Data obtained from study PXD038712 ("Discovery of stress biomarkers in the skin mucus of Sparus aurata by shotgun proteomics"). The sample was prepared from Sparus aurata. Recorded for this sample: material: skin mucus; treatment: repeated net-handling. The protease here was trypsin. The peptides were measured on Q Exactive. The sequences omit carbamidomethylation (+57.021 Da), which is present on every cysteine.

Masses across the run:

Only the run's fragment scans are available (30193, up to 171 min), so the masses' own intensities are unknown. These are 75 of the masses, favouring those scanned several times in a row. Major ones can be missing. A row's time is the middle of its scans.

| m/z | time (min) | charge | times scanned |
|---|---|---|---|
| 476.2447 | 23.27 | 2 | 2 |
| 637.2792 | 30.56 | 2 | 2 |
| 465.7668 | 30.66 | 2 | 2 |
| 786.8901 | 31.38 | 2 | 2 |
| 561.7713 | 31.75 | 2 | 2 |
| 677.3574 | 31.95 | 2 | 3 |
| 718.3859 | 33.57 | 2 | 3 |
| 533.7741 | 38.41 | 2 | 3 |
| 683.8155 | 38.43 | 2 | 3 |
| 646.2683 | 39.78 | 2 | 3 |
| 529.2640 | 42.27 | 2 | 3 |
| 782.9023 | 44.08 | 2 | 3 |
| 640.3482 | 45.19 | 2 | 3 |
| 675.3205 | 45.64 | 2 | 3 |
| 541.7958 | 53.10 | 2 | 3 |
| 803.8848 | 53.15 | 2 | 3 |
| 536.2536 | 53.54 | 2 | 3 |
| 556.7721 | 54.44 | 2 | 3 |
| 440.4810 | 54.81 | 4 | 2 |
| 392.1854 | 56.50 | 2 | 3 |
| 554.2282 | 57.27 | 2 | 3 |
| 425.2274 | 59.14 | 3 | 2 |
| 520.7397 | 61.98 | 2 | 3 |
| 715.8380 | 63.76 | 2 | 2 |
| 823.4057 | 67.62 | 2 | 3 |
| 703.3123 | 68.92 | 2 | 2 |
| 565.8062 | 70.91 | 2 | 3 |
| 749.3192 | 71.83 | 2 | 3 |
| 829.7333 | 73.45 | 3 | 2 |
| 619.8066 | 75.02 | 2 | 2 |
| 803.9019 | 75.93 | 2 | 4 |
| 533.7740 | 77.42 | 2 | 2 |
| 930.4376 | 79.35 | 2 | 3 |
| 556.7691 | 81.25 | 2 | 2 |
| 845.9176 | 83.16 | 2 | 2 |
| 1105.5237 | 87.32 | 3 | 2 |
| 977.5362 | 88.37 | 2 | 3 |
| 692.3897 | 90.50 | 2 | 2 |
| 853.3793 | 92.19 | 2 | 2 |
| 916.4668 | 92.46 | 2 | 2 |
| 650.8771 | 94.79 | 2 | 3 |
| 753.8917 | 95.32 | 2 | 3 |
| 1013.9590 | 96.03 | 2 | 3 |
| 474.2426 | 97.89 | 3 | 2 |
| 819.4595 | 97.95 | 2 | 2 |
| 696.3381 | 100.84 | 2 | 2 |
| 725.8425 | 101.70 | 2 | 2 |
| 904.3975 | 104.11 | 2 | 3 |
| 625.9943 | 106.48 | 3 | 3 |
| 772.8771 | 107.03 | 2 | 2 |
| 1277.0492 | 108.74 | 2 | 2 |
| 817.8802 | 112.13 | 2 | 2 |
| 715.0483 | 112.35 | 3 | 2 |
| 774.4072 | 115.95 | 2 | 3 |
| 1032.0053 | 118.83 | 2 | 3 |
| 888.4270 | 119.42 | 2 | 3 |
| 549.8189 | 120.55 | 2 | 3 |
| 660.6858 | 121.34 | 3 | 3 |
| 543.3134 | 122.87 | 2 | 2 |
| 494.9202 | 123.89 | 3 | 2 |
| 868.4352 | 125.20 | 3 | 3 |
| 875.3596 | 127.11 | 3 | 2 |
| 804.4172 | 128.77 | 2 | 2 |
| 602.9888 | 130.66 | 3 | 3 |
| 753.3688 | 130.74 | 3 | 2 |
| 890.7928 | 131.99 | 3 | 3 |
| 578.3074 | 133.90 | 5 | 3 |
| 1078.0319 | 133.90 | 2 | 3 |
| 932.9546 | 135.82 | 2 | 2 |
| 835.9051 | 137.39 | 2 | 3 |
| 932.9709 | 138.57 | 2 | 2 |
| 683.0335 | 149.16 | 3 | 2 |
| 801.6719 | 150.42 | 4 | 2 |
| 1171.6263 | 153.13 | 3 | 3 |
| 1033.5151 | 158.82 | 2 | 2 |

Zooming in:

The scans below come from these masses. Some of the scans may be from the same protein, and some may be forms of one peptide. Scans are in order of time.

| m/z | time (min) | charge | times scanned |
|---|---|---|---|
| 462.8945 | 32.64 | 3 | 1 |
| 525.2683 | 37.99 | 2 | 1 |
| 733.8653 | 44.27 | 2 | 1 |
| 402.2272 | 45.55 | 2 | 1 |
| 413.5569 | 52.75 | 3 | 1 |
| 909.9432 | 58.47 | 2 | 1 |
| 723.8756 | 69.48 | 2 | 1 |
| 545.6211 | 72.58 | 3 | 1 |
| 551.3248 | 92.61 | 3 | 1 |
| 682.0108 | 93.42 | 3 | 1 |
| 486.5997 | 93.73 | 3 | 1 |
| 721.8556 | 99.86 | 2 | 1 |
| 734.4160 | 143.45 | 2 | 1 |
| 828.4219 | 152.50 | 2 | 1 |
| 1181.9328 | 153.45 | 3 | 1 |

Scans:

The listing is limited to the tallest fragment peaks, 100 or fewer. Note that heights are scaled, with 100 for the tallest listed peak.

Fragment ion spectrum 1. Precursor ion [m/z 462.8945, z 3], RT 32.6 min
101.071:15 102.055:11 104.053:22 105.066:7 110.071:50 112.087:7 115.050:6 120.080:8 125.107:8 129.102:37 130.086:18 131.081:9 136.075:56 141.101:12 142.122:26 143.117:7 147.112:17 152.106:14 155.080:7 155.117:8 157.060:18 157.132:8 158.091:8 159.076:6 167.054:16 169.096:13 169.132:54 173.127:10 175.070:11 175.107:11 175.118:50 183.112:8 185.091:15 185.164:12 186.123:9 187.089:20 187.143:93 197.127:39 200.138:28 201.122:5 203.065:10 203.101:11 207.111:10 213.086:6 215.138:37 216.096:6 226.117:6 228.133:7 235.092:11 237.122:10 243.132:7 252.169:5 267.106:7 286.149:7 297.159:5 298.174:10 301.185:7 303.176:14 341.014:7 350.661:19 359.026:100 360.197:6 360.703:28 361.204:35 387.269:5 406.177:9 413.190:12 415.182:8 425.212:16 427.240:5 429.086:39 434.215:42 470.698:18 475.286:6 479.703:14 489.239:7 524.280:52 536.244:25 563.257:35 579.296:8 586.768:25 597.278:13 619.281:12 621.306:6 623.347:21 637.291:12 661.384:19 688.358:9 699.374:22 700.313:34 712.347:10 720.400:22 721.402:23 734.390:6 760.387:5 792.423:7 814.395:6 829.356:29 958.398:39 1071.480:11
Ranked matches: {"LTTLEEHEMQR": "99%"}
Peak identities: y(1) 175.118 | y(2) 303.176 | y(3) 434.215 | y(4) 563.257 | y(5) 700.313 | y(5)²⁺ 350.661 | y(6) 829.356 | y(6)²⁺ 415.182 | y(7) 958.398 | y(7)²⁺ 479.703 | y(8) 1071.480 | y(8)²⁺ 536.244 | y(9)²⁺ 586.768 | y(10)²⁺ 637.291 | b(2) 215.138 | y(1)-NH3 158.091 | y(2)-NH3 286.149 | y(6)-H2O²⁺ 406.177 | y(7)-H2O²⁺ 470.698 | b(2)-H2O 197.127 | b(3)-H2O 298.174 | a(2) 187.143 | Imm-Q 101.071 | Imm-E 102.055 | Imm-M 104.053 | Imm-H 110.071 | Imm-R-NH3 112.087
Another precursor seems to contribute: SDPVVSYR/2 at m/z 461.74, with b(2) 203.065 | y(3) 425.212 | y(4) 524.280 | y(5) 623.347 | y(6) 720.400

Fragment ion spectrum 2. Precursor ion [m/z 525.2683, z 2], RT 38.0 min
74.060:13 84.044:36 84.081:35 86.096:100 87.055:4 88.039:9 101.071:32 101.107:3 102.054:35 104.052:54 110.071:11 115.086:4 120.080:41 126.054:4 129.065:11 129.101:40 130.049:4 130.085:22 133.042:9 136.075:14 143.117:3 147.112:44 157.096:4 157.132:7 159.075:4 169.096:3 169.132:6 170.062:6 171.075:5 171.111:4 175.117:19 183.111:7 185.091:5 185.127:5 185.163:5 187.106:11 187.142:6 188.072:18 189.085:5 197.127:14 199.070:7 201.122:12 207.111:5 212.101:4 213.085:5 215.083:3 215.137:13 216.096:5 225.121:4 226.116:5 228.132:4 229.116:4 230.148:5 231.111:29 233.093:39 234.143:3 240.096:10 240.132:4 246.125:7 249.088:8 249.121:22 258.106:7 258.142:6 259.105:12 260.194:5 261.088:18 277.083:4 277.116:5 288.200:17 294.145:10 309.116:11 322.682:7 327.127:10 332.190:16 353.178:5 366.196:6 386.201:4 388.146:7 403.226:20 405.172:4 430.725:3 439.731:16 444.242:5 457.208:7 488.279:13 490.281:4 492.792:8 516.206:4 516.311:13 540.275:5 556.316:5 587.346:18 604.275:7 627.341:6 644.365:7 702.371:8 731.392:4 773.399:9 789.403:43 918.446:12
Ranked matches: {"EFEQLAGQK": "99%"}
Peak identities: y(1) 147.112 | y(3) 332.190 | y(4) 403.226 | y(5) 516.311 | y(6) 644.365 | b(2) 277.116 | y(1)-H2O 129.101 | y(1)-NH3 130.085 | y(2)-NH3 258.142 | y(4)-NH3 386.201 | y(6)-NH3 627.341 | b(2)-H2O 259.105 | b(3)-H2O 388.146 | b(4)-H2O 516.206 | a(1) 102.054 | a(2) 249.121 | FEQ internal 405.172 | Imm-E-H2O 84.044 | Imm-K-NH3 84.081 | Imm-L/I 86.096 | Imm-Q 101.071 | Imm-K 101.107 | Imm-F 120.080

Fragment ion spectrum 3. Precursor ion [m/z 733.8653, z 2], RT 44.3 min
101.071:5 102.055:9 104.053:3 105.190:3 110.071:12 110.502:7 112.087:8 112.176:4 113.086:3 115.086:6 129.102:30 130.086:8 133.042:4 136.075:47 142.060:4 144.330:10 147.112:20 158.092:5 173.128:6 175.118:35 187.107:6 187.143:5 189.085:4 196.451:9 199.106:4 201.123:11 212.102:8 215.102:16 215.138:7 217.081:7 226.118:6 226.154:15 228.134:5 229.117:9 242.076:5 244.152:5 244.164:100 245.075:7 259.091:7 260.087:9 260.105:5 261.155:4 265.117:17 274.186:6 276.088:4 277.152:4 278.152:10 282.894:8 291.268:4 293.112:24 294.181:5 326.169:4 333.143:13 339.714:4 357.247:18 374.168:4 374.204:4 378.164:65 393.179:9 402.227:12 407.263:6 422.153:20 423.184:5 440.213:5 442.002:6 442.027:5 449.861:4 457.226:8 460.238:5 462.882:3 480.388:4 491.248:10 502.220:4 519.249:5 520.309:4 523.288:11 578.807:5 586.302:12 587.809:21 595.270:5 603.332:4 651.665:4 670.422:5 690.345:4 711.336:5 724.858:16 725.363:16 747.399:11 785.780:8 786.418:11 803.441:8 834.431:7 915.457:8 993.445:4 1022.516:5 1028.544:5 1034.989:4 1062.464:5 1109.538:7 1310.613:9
Ranked matches: {"YEELESLSANRR": "90%"}
Peak identities: y(1) 175.118 | y(5) 603.332 | y(7) 803.441 | y(7)²⁺ 402.227 | y(9)²⁺ 523.288 | y(10)²⁺ 587.809 | b(2) 293.112 | b(3) 422.153 | y(1)-NH3 158.092 | y(5)-NH3 586.302 | y(7)-NH3 786.418 | y(8)-NH3 915.457 | y(9)-NH3 1028.544 | y(10)-H2O²⁺ 578.807 | a(2) 265.117 | precursor-H2O²⁺ 724.858 | Imm-E 102.055 | Imm-R-NH3 112.087 | Imm-Y 136.075 | precursor-H2O²⁺ iso1 725.363

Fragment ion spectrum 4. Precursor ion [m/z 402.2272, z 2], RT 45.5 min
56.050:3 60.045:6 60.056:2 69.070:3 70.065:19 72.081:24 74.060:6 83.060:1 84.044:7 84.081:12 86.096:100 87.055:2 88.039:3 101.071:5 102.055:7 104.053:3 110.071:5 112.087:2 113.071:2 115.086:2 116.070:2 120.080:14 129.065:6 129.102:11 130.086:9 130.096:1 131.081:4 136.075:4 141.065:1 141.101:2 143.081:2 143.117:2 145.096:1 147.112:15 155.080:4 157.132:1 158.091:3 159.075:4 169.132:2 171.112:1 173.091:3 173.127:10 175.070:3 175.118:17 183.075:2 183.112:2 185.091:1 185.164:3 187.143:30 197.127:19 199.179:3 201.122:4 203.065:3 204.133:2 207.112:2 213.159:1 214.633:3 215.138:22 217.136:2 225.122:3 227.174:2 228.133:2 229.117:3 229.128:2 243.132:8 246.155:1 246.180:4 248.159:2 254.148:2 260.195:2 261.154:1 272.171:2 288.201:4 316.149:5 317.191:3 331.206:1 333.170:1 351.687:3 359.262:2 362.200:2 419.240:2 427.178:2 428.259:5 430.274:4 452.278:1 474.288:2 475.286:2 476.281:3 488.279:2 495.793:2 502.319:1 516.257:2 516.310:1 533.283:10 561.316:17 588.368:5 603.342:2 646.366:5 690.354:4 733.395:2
Ranked matches: {"LEMLAAR": "95%"}
Peak identities: y(1) 175.118 | y(2) 246.155 | y(3) 317.191 | y(4) 430.274 | y(5) 561.316 | y(6) 690.354 | b(2) 243.132 | y(1)-NH3 158.091 | y(2)-NH3 229.128 | b(2)-H2O 225.122 | a(2) 215.138 | Imm-E-H2O 84.044 | Imm-L/I 86.096 | Imm-E 102.055 | Imm-M 104.053 | Imm-R-NH3 112.087

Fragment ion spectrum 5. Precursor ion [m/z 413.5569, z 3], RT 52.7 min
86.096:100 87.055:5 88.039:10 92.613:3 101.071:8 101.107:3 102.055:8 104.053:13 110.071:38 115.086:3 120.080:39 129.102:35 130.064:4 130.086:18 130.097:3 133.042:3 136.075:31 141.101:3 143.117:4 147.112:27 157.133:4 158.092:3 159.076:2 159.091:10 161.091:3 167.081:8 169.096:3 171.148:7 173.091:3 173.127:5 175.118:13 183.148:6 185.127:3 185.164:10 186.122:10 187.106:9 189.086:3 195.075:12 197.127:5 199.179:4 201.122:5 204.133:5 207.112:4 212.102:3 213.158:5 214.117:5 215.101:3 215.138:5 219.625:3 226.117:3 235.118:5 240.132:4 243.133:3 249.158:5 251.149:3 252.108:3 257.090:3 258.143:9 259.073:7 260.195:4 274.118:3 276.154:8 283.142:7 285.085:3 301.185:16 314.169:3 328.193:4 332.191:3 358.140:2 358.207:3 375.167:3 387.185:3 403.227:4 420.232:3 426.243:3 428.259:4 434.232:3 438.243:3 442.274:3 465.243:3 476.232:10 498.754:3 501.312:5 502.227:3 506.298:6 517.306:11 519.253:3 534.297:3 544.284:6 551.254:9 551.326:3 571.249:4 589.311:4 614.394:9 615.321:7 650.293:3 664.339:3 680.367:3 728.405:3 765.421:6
Ranked matches: {"QM(+15.99)VVDVLHPGK": "99%"}
Peak identities: y(1) 147.112 | y(2) 204.133 | y(3) 301.185 | y(4) 438.243 | y(4)²⁺ 219.625 | y(5) 551.326 | y(7) 765.421 | b(3) 375.167 | y(1)-H2O 129.102 | y(1)-NH3 130.086 | y(2)-H2O 186.122 | y(2)-NH3 187.106 | y(4)-H2O 420.232 | y(5)-NH3 534.297 | b(2)-CH4SO 212.102 | b(2)-NH3 259.073 | b(3)-NH3 358.140 | b(5)-H2O 571.249 | a(1) 101.071 | VVD internal 314.169 | DVLH internal 465.243 | Imm-L/I 86.096 | Imm-D 88.039 | Imm-K 101.107 | Imm-M 104.053 | Imm-H 110.071

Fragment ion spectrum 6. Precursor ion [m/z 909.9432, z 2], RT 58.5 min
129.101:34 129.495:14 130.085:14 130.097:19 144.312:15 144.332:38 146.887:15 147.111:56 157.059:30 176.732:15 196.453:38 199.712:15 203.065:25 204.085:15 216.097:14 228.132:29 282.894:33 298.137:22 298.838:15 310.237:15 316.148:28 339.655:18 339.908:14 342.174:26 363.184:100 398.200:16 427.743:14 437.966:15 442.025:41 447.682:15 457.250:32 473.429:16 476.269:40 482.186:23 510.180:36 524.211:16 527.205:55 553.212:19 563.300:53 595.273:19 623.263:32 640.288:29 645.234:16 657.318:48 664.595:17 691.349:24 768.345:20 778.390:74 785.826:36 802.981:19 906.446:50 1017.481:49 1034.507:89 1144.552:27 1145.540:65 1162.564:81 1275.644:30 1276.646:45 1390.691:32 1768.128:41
Ranked matches: {"SDLNNLQQQSQSLSEK": "99%"}
Peak identities: y(1) 147.111 | y(3) 363.184 | y(4) 476.269 | y(5) 563.300 | y(6) 691.349 | y(7) 778.390 | y(8) 906.446 | y(9) 1034.507 | y(10) 1162.564 | y(11) 1275.644 | b(2) 203.065 | b(3) 316.148 | b(6) 657.318 | y(1)-H2O 129.101 | y(1)-NH3 130.085 | y(9)-NH3 1017.481 | y(10)-H2O 1144.552 | y(10)-NH3 1145.540 | b(3)-H2O 298.137 | b(5)-NH3 527.205 | b(6)-NH3 640.288 | b(7)-NH3 768.345 | QS internal 216.097 | LN internal 228.132 | LNN internal 342.174 | y(11) iso1 1276.646

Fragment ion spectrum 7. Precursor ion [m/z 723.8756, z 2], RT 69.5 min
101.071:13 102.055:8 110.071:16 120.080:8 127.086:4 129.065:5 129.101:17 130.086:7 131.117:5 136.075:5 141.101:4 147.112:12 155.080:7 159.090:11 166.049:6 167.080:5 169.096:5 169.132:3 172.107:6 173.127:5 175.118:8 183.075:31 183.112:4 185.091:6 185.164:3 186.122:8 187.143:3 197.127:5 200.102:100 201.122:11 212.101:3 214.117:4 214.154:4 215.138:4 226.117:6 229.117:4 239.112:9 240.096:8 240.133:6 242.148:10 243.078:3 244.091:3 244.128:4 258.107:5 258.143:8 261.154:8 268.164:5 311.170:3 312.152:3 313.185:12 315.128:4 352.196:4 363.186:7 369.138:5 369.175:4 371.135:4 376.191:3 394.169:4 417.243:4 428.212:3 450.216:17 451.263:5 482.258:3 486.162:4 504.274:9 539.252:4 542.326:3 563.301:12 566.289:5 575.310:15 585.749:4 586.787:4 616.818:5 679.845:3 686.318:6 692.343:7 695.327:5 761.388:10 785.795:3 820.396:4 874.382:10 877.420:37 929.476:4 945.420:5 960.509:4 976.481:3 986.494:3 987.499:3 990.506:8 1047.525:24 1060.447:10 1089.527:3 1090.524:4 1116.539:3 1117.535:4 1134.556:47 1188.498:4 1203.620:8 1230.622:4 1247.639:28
Ranked matches: {"AQLSGLGQELSSEK": "99%"}
Peak identities: y(1) 147.112 | y(3) 363.186 | y(4) 450.216 | y(5) 563.301 | y(6) 692.343 | y(7) 820.396 | y(8) 877.420 | y(9) 990.506 | y(10) 1047.525 | y(11) 1134.556 | y(12) 1247.639 | b(2) 200.102 | b(3) 313.185 | y(1)-H2O 129.101 | y(1)-NH3 130.086 | y(2)-H2O 258.143 | y(11)-H2O 1116.539 | y(11)-NH3 1117.535 | y(12)-NH3 1230.622 | y(13)-NH3²⁺ 679.845 | b(2)-NH3 183.075 | a(2) 172.107 | LS-CO internal 173.127 | LS-H2O internal 183.112 | LS internal 201.122 | QL-CO internal 214.154 | QE-H2O internal 240.096 | QL internal 242.148 | QE internal 258.107 | GQE internal 315.128 | LGQE internal 428.212 | Imm-Q 101.071 | Imm-E 102.055
Another precursor seems to contribute: HTIVDENSNGNGPAWASGVNK/3 at m/z 723.01, with b(2) 239.112 | y(2) 261.154 | b(3) 352.196 | y(4) 417.243 | b(4) 451.263 | y(5) 504.274 | b(5) 566.289 | y(6) 575.310 | b(6) 695.327 | y(7) 761.388 | y(9) 929.476 | y(10) 986.494

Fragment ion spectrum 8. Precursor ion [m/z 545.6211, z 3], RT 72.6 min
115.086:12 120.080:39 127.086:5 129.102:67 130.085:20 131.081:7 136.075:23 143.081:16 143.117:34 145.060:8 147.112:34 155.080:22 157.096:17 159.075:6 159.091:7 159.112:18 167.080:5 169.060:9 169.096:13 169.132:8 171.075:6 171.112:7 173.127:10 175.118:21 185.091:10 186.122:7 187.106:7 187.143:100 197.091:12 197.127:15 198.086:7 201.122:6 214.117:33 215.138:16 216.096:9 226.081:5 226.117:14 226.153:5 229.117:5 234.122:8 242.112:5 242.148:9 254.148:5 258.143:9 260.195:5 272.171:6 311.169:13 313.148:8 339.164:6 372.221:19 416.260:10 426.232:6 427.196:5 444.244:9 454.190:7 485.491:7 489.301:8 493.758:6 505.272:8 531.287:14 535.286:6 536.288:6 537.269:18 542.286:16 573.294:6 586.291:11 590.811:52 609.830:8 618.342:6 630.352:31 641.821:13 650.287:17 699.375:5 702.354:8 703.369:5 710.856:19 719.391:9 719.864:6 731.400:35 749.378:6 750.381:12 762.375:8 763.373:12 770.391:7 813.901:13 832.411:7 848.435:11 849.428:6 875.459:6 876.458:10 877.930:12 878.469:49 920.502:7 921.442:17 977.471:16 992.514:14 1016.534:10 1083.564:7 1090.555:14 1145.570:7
Ranked matches: {"TLSDKLEETETQLK": "99%"}
Peak identities: y(1) 147.112 | y(2) 260.195 | y(4) 489.301 | y(5) 618.342 | y(6) 719.391 | y(7) 848.435 | y(8) 977.471 | y(9) 1090.555 | y(10)²⁺ 609.830 | y(12)²⁺ 710.856 | b(2) 215.138 | y(1)-H2O 129.102 | y(1)-NH3 130.085 | y(9)-NH3²⁺ 537.269 | b(2)-H2O 197.127 | b(7)-NH3 770.391 | a(2) 187.143 | LSDK internal 444.244

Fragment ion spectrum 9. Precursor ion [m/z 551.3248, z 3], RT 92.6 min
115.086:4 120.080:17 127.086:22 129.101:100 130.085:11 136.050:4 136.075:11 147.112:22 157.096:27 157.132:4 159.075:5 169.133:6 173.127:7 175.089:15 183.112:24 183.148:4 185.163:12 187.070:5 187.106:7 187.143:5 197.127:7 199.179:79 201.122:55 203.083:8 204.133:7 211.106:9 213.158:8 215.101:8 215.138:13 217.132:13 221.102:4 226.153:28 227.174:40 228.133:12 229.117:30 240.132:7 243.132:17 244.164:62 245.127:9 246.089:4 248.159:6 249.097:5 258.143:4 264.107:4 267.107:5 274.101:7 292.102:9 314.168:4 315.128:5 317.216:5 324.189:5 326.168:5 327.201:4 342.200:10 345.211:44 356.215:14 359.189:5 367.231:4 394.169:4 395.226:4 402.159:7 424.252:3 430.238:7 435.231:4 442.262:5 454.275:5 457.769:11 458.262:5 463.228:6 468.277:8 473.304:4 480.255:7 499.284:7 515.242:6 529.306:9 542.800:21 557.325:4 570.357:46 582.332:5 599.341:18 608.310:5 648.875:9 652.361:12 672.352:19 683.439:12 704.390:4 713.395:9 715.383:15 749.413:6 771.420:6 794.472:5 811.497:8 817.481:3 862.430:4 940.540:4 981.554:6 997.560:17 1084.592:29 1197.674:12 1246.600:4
Ranked matches: {"LLEVLSGEQLPKPTK": "99%"}
Peak identities: y(1) 147.112 | y(2) 248.159 | y(3) 345.211 | y(4) 473.304 | y(5) 570.357 | y(6) 683.439 | y(7) 811.497 | y(8) 940.540 | y(9) 997.560 | y(9)²⁺ 499.284 | y(10) 1084.592 | y(10)²⁺ 542.800 | y(11) 1197.674 | y(11)²⁺ 599.341 | y(12)²⁺ 648.875 | y(13)²⁺ 713.395 | b(2) 227.174 | b(3) 356.215 | y(1)-H2O 129.101 | y(1)-NH3 130.085 | y(3)-H2O 327.201 | y(7)-NH3 794.472 | y(13)-H2O²⁺ 704.390 | a(2) 199.179 | LSG-H2O internal 240.132 | LSG internal 258.143 | SGE internal 274.101 | GEQ internal 315.128 | LEV-H2O internal 324.189 | LEV internal 342.200 | SGEQ internal 402.159 | PKPT internal 424.252

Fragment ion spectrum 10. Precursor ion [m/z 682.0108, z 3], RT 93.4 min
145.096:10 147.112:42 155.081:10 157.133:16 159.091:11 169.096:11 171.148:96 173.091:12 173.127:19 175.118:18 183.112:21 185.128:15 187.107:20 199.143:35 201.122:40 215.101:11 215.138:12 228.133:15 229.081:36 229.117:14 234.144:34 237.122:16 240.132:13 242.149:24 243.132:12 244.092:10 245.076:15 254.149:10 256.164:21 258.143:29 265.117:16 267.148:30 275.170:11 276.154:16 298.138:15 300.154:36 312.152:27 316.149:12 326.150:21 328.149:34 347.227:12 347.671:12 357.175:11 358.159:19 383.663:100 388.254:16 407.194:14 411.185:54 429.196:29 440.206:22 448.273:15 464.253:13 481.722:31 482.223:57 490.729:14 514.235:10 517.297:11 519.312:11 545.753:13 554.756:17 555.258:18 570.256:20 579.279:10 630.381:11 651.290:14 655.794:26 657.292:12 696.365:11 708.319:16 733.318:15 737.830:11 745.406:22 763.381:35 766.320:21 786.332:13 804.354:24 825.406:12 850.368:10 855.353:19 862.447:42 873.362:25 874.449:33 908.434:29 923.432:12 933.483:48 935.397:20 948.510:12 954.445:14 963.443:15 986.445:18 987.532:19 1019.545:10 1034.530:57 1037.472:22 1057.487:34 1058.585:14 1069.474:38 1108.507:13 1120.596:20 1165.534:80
Ranked matches: {"ERDQQESLALEDLELQK": "99%"}
Peak identities: y(1) 147.112 | y(2) 275.170 | y(3) 388.254 | y(4) 517.297 | y(5) 630.381 | y(6) 745.406 | y(7) 874.449 | y(8) 987.532 | b(4)²⁺ 265.117 | b(5) 657.292 | b(6) 786.332 | b(7) 873.362 | b(8) 986.445 | b(9) 1057.487 | y(2)-NH3 258.143 | b(7)-H2O 855.353

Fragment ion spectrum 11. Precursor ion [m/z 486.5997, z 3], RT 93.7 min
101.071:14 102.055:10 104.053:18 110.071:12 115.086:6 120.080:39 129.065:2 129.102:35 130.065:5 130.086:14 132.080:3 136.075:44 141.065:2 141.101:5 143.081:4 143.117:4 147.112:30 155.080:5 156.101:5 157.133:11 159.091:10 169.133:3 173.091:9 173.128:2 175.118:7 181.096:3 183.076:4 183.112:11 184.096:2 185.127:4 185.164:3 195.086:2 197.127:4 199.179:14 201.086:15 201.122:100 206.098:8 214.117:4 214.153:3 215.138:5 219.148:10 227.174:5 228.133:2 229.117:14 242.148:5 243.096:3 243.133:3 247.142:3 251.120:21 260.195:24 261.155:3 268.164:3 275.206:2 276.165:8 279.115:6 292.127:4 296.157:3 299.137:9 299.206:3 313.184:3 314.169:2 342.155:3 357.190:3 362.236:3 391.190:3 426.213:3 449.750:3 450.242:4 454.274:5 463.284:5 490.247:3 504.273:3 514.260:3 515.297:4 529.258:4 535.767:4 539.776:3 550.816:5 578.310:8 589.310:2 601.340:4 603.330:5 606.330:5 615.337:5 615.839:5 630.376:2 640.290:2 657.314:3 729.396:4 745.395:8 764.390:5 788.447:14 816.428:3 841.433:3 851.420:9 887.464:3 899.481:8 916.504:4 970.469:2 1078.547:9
Ranked matches: {"DLEAIQGKLDDLK": "99%"}
Peak identities: y(1) 147.112 | y(2) 260.195 | y(4) 490.247 | y(5) 603.330 | y(7) 788.447 | y(8) 916.504 | y(9)²⁺ 515.297 | y(10)²⁺ 550.816 | y(11)²⁺ 615.337 | b(2) 229.117 | y(1)-H2O 129.102 | y(1)-NH3 130.086 | y(8)-NH3 899.481 | y(8)-H2O²⁺ 449.750 | y(8)-NH3²⁺ 450.242 | y(11)-H2O²⁺ 606.330 | a(2) 201.122 | precursor²⁺ 729.396 | LEA-H2O internal 296.157 | GKL internal 299.206 | AIQ internal 313.184 | LEA internal 314.169 | Imm-Q 101.071 | Imm-E 102.055 | y(11)²⁺ iso1 615.839

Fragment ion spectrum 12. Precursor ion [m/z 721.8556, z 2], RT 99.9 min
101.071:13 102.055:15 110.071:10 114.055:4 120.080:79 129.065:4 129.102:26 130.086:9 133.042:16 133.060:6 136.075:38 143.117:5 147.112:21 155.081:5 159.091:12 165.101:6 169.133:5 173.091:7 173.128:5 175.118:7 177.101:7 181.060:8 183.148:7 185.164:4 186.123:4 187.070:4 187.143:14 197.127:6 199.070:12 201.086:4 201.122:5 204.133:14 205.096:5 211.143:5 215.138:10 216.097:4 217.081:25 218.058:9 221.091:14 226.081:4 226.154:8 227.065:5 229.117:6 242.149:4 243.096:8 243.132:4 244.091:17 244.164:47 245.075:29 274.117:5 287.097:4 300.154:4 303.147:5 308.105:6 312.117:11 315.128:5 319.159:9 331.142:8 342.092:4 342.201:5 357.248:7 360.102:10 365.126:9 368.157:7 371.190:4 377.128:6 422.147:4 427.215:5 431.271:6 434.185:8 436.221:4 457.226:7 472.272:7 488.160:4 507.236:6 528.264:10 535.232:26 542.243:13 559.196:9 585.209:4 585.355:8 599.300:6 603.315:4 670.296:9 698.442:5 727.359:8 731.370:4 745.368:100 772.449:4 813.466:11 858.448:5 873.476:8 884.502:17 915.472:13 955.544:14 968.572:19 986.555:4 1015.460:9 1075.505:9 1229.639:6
Ranked matches: {"DEDQAADIIDIPK": "99%"}
Peak identities: y(1) 147.112 | y(2) 244.164 | y(3) 357.248 | y(4) 472.272 | y(5) 585.355 | y(6) 698.442 | y(7) 813.466 | y(8) 884.502 | y(9) 955.544 | b(2) 245.075 | b(3) 360.102 | b(4) 488.160 | b(5) 559.196 | y(1)-H2O 129.102 | y(1)-NH3 130.086 | y(2)-H2O 226.154 | b(2)-H2O 227.065 | b(3)-H2O 342.092 | a(2) 217.081 | ADI internal 300.154 | DQA internal 315.128 | DII internal 342.201 | AADI internal 371.190 | DIID internal 457.226 | Imm-Q 101.071 | Imm-E 102.055

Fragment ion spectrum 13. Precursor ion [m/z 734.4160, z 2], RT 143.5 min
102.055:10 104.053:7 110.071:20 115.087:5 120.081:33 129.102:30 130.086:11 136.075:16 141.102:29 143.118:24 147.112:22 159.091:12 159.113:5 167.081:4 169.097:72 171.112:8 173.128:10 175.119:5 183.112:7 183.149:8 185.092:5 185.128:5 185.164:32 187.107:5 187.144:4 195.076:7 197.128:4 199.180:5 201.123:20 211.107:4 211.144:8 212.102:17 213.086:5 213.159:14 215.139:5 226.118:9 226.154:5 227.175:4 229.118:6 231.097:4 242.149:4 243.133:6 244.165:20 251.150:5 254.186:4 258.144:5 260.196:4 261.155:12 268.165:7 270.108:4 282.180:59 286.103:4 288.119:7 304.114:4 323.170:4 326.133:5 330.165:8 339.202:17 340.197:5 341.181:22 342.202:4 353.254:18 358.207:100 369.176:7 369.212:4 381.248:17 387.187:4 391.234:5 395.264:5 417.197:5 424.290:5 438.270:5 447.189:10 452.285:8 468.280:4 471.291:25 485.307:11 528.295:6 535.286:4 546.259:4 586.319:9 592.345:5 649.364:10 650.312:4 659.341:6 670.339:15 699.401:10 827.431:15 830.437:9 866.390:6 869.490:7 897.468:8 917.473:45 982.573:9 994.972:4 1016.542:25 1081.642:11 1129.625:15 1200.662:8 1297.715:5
Ranked matches: {"GIPALVSMLDIPNK": "99%"}
Peak identities: y(1) 147.112 | y(2) 261.155 | y(3) 358.207 | y(4) 471.291 | y(5) 586.319 | y(6) 699.401 | y(7) 830.437 | y(8) 917.473 | y(9) 1016.542 | y(10) 1129.625 | y(11) 1200.662 | y(12) 1297.715 | y(12)²⁺ 649.364 | b(2) 171.112 | b(3) 268.165 | b(4) 339.202 | b(5) 452.285 | y(1)-H2O 129.102 | y(1)-NH3 130.086 | y(3)-H2O 340.197 | y(3)-NH3 341.181 | a(2) 143.118 | a(5) 424.290 | IPA internal 282.180 | LDI internal 342.202 | PALV internal 381.248 | IPAL internal 395.264 | SMLD internal 447.189 | PALVS internal 468.280 | Imm-M 104.053

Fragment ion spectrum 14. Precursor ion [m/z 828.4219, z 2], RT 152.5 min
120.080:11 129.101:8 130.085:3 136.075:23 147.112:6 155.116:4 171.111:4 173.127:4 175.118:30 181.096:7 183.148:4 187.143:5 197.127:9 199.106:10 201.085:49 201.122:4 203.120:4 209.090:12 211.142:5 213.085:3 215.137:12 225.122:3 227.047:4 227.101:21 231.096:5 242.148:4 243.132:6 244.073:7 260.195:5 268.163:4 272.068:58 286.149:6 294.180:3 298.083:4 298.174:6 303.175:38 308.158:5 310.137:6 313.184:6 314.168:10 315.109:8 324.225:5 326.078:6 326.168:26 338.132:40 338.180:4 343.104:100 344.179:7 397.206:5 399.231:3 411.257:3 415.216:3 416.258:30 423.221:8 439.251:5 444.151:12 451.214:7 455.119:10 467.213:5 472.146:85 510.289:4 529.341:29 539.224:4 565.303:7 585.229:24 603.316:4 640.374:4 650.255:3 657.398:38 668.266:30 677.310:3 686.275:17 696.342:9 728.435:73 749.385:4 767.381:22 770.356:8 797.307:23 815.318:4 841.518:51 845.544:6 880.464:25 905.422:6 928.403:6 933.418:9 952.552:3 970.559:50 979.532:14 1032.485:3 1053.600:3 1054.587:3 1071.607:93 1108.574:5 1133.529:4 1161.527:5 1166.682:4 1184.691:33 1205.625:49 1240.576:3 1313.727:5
Ranked matches: {"(-17.03)-QPELPEVIAMLNYR": "90%"}
Peak identities: y(1) 175.118 | y(2) 338.180 | y(4) 565.303 | y(5) 696.342 | y(6) 767.381 | y(7) 880.464 | y(8) 979.532 | y(9) 1108.574 | y(10) 1205.625 | y(10)²⁺ 603.316 | b(2) 209.090 | b(3) 338.132 | b(4) 451.214 | b(6) 677.310 | a(2) 181.096 | a(3) 310.137 | a(4) 423.221 | Imm-Y 136.075
Another precursor seems to contribute: VMDRPGNYVEPTIITGLAHDALIVHTETFVPILYVLK/5 at m/z 827.85, with y(1) 147.112 | y(2) 260.195 | b(7) 770.356 | y(7) 845.544 | b(8) 933.418 | b(9) 1032.485 | b(10) 1161.527

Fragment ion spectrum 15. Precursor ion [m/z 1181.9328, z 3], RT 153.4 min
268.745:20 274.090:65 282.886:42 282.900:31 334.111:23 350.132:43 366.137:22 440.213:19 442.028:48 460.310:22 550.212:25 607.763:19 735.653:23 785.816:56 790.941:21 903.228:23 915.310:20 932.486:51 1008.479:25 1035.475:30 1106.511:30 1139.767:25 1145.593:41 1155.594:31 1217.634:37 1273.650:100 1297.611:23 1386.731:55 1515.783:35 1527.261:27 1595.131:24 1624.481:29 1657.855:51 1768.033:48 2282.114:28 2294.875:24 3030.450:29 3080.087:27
Ranked matches: {"DAYVAESWLAGQEPLVRAAELGANVDEVESLIK isolated at M+1": "50%", "DAYVAESWLAGQ(+0.98)EPLVRAAELGANVDEVESLIK": "40%"}
Either deamidation, or the instrument picked a heavier isotope.
Peak identities (first sequence): y(4) 460.310 | y(8) 932.486 | y(10) 1145.593 | y(12) 1273.650 | y(13) 1386.731 | y(14) 1515.783 | y(16) 1657.855 | b(3) 350.132 | b(9) 1035.475 | b(10) 1106.511

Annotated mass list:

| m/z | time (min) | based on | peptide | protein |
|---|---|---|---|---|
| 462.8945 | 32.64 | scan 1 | LTTLEEHEMQR | SPTBN2 |
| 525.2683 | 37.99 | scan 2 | EFEQLAGQK | SPTBN2 |
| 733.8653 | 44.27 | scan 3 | YEELESLSANRR | SPTBN2 |
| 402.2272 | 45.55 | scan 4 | LEMLAAR | SPTBN2 |
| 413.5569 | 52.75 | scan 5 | QM(+15.99)VVDVLHPGK | RPS24 |
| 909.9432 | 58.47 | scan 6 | SDLNNLQQQSQSLSEK | EEA1 |
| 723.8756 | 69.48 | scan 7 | AQLSGLGQELSSEK | EEA1 |
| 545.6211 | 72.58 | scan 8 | TLSDKLEETETQLK | GOLGA4 |
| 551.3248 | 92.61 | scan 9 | LLEVLSGEQLPKPTK | SPTBN2 |
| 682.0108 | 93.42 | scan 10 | ERDQQESLALEDLELQK | GOLGA4 |
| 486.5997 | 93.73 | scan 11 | DLEAIQGKLDDLK | SPTBN2 |
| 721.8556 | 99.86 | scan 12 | DEDQAADIIDIPK | CTNND1 |
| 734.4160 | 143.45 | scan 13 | GIPALVSMLDIPNK | CTNND1 |
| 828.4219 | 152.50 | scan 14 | (-17.03)-QPELPEVIAMLNYR | CTNND1 |
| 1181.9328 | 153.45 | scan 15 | DAYVAESWLAGQEPLVRAAELGANVDEVESLIK isolated at M+1 (uncertain) | SPTBN2 |

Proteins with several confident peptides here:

- Scans 1, 2, 3, 4, 9, 11 and 15: 7 peptides of Spectrin beta chain (SPTBN2, A0A671YL93). These scans cover residues 77-91, 406-412, 817-828, 925-933, 990-1002, 2010-2042 and 2064-2074 of its 2360 residues.
- Scans 6 and 7: 2 peptides of Early endosome antigen 1 (EEA1, A0A671X967). These scans cover residues 284-299 and 987-1000 of its 1400 residues.
- Scans 8 and 10: 2 peptides of Golgin A4 (GOLGA4, A0A671YR02). These scans cover residues 581-597 and 1182-1195 of its 2044 residues.
- Scans 12, 13 and 14: 3 peptides of Catenin delta 1 (CTNND1, A0A671YXH2). These scans cover residues 341-354, 385-398 and 612-624 of its 917 residues.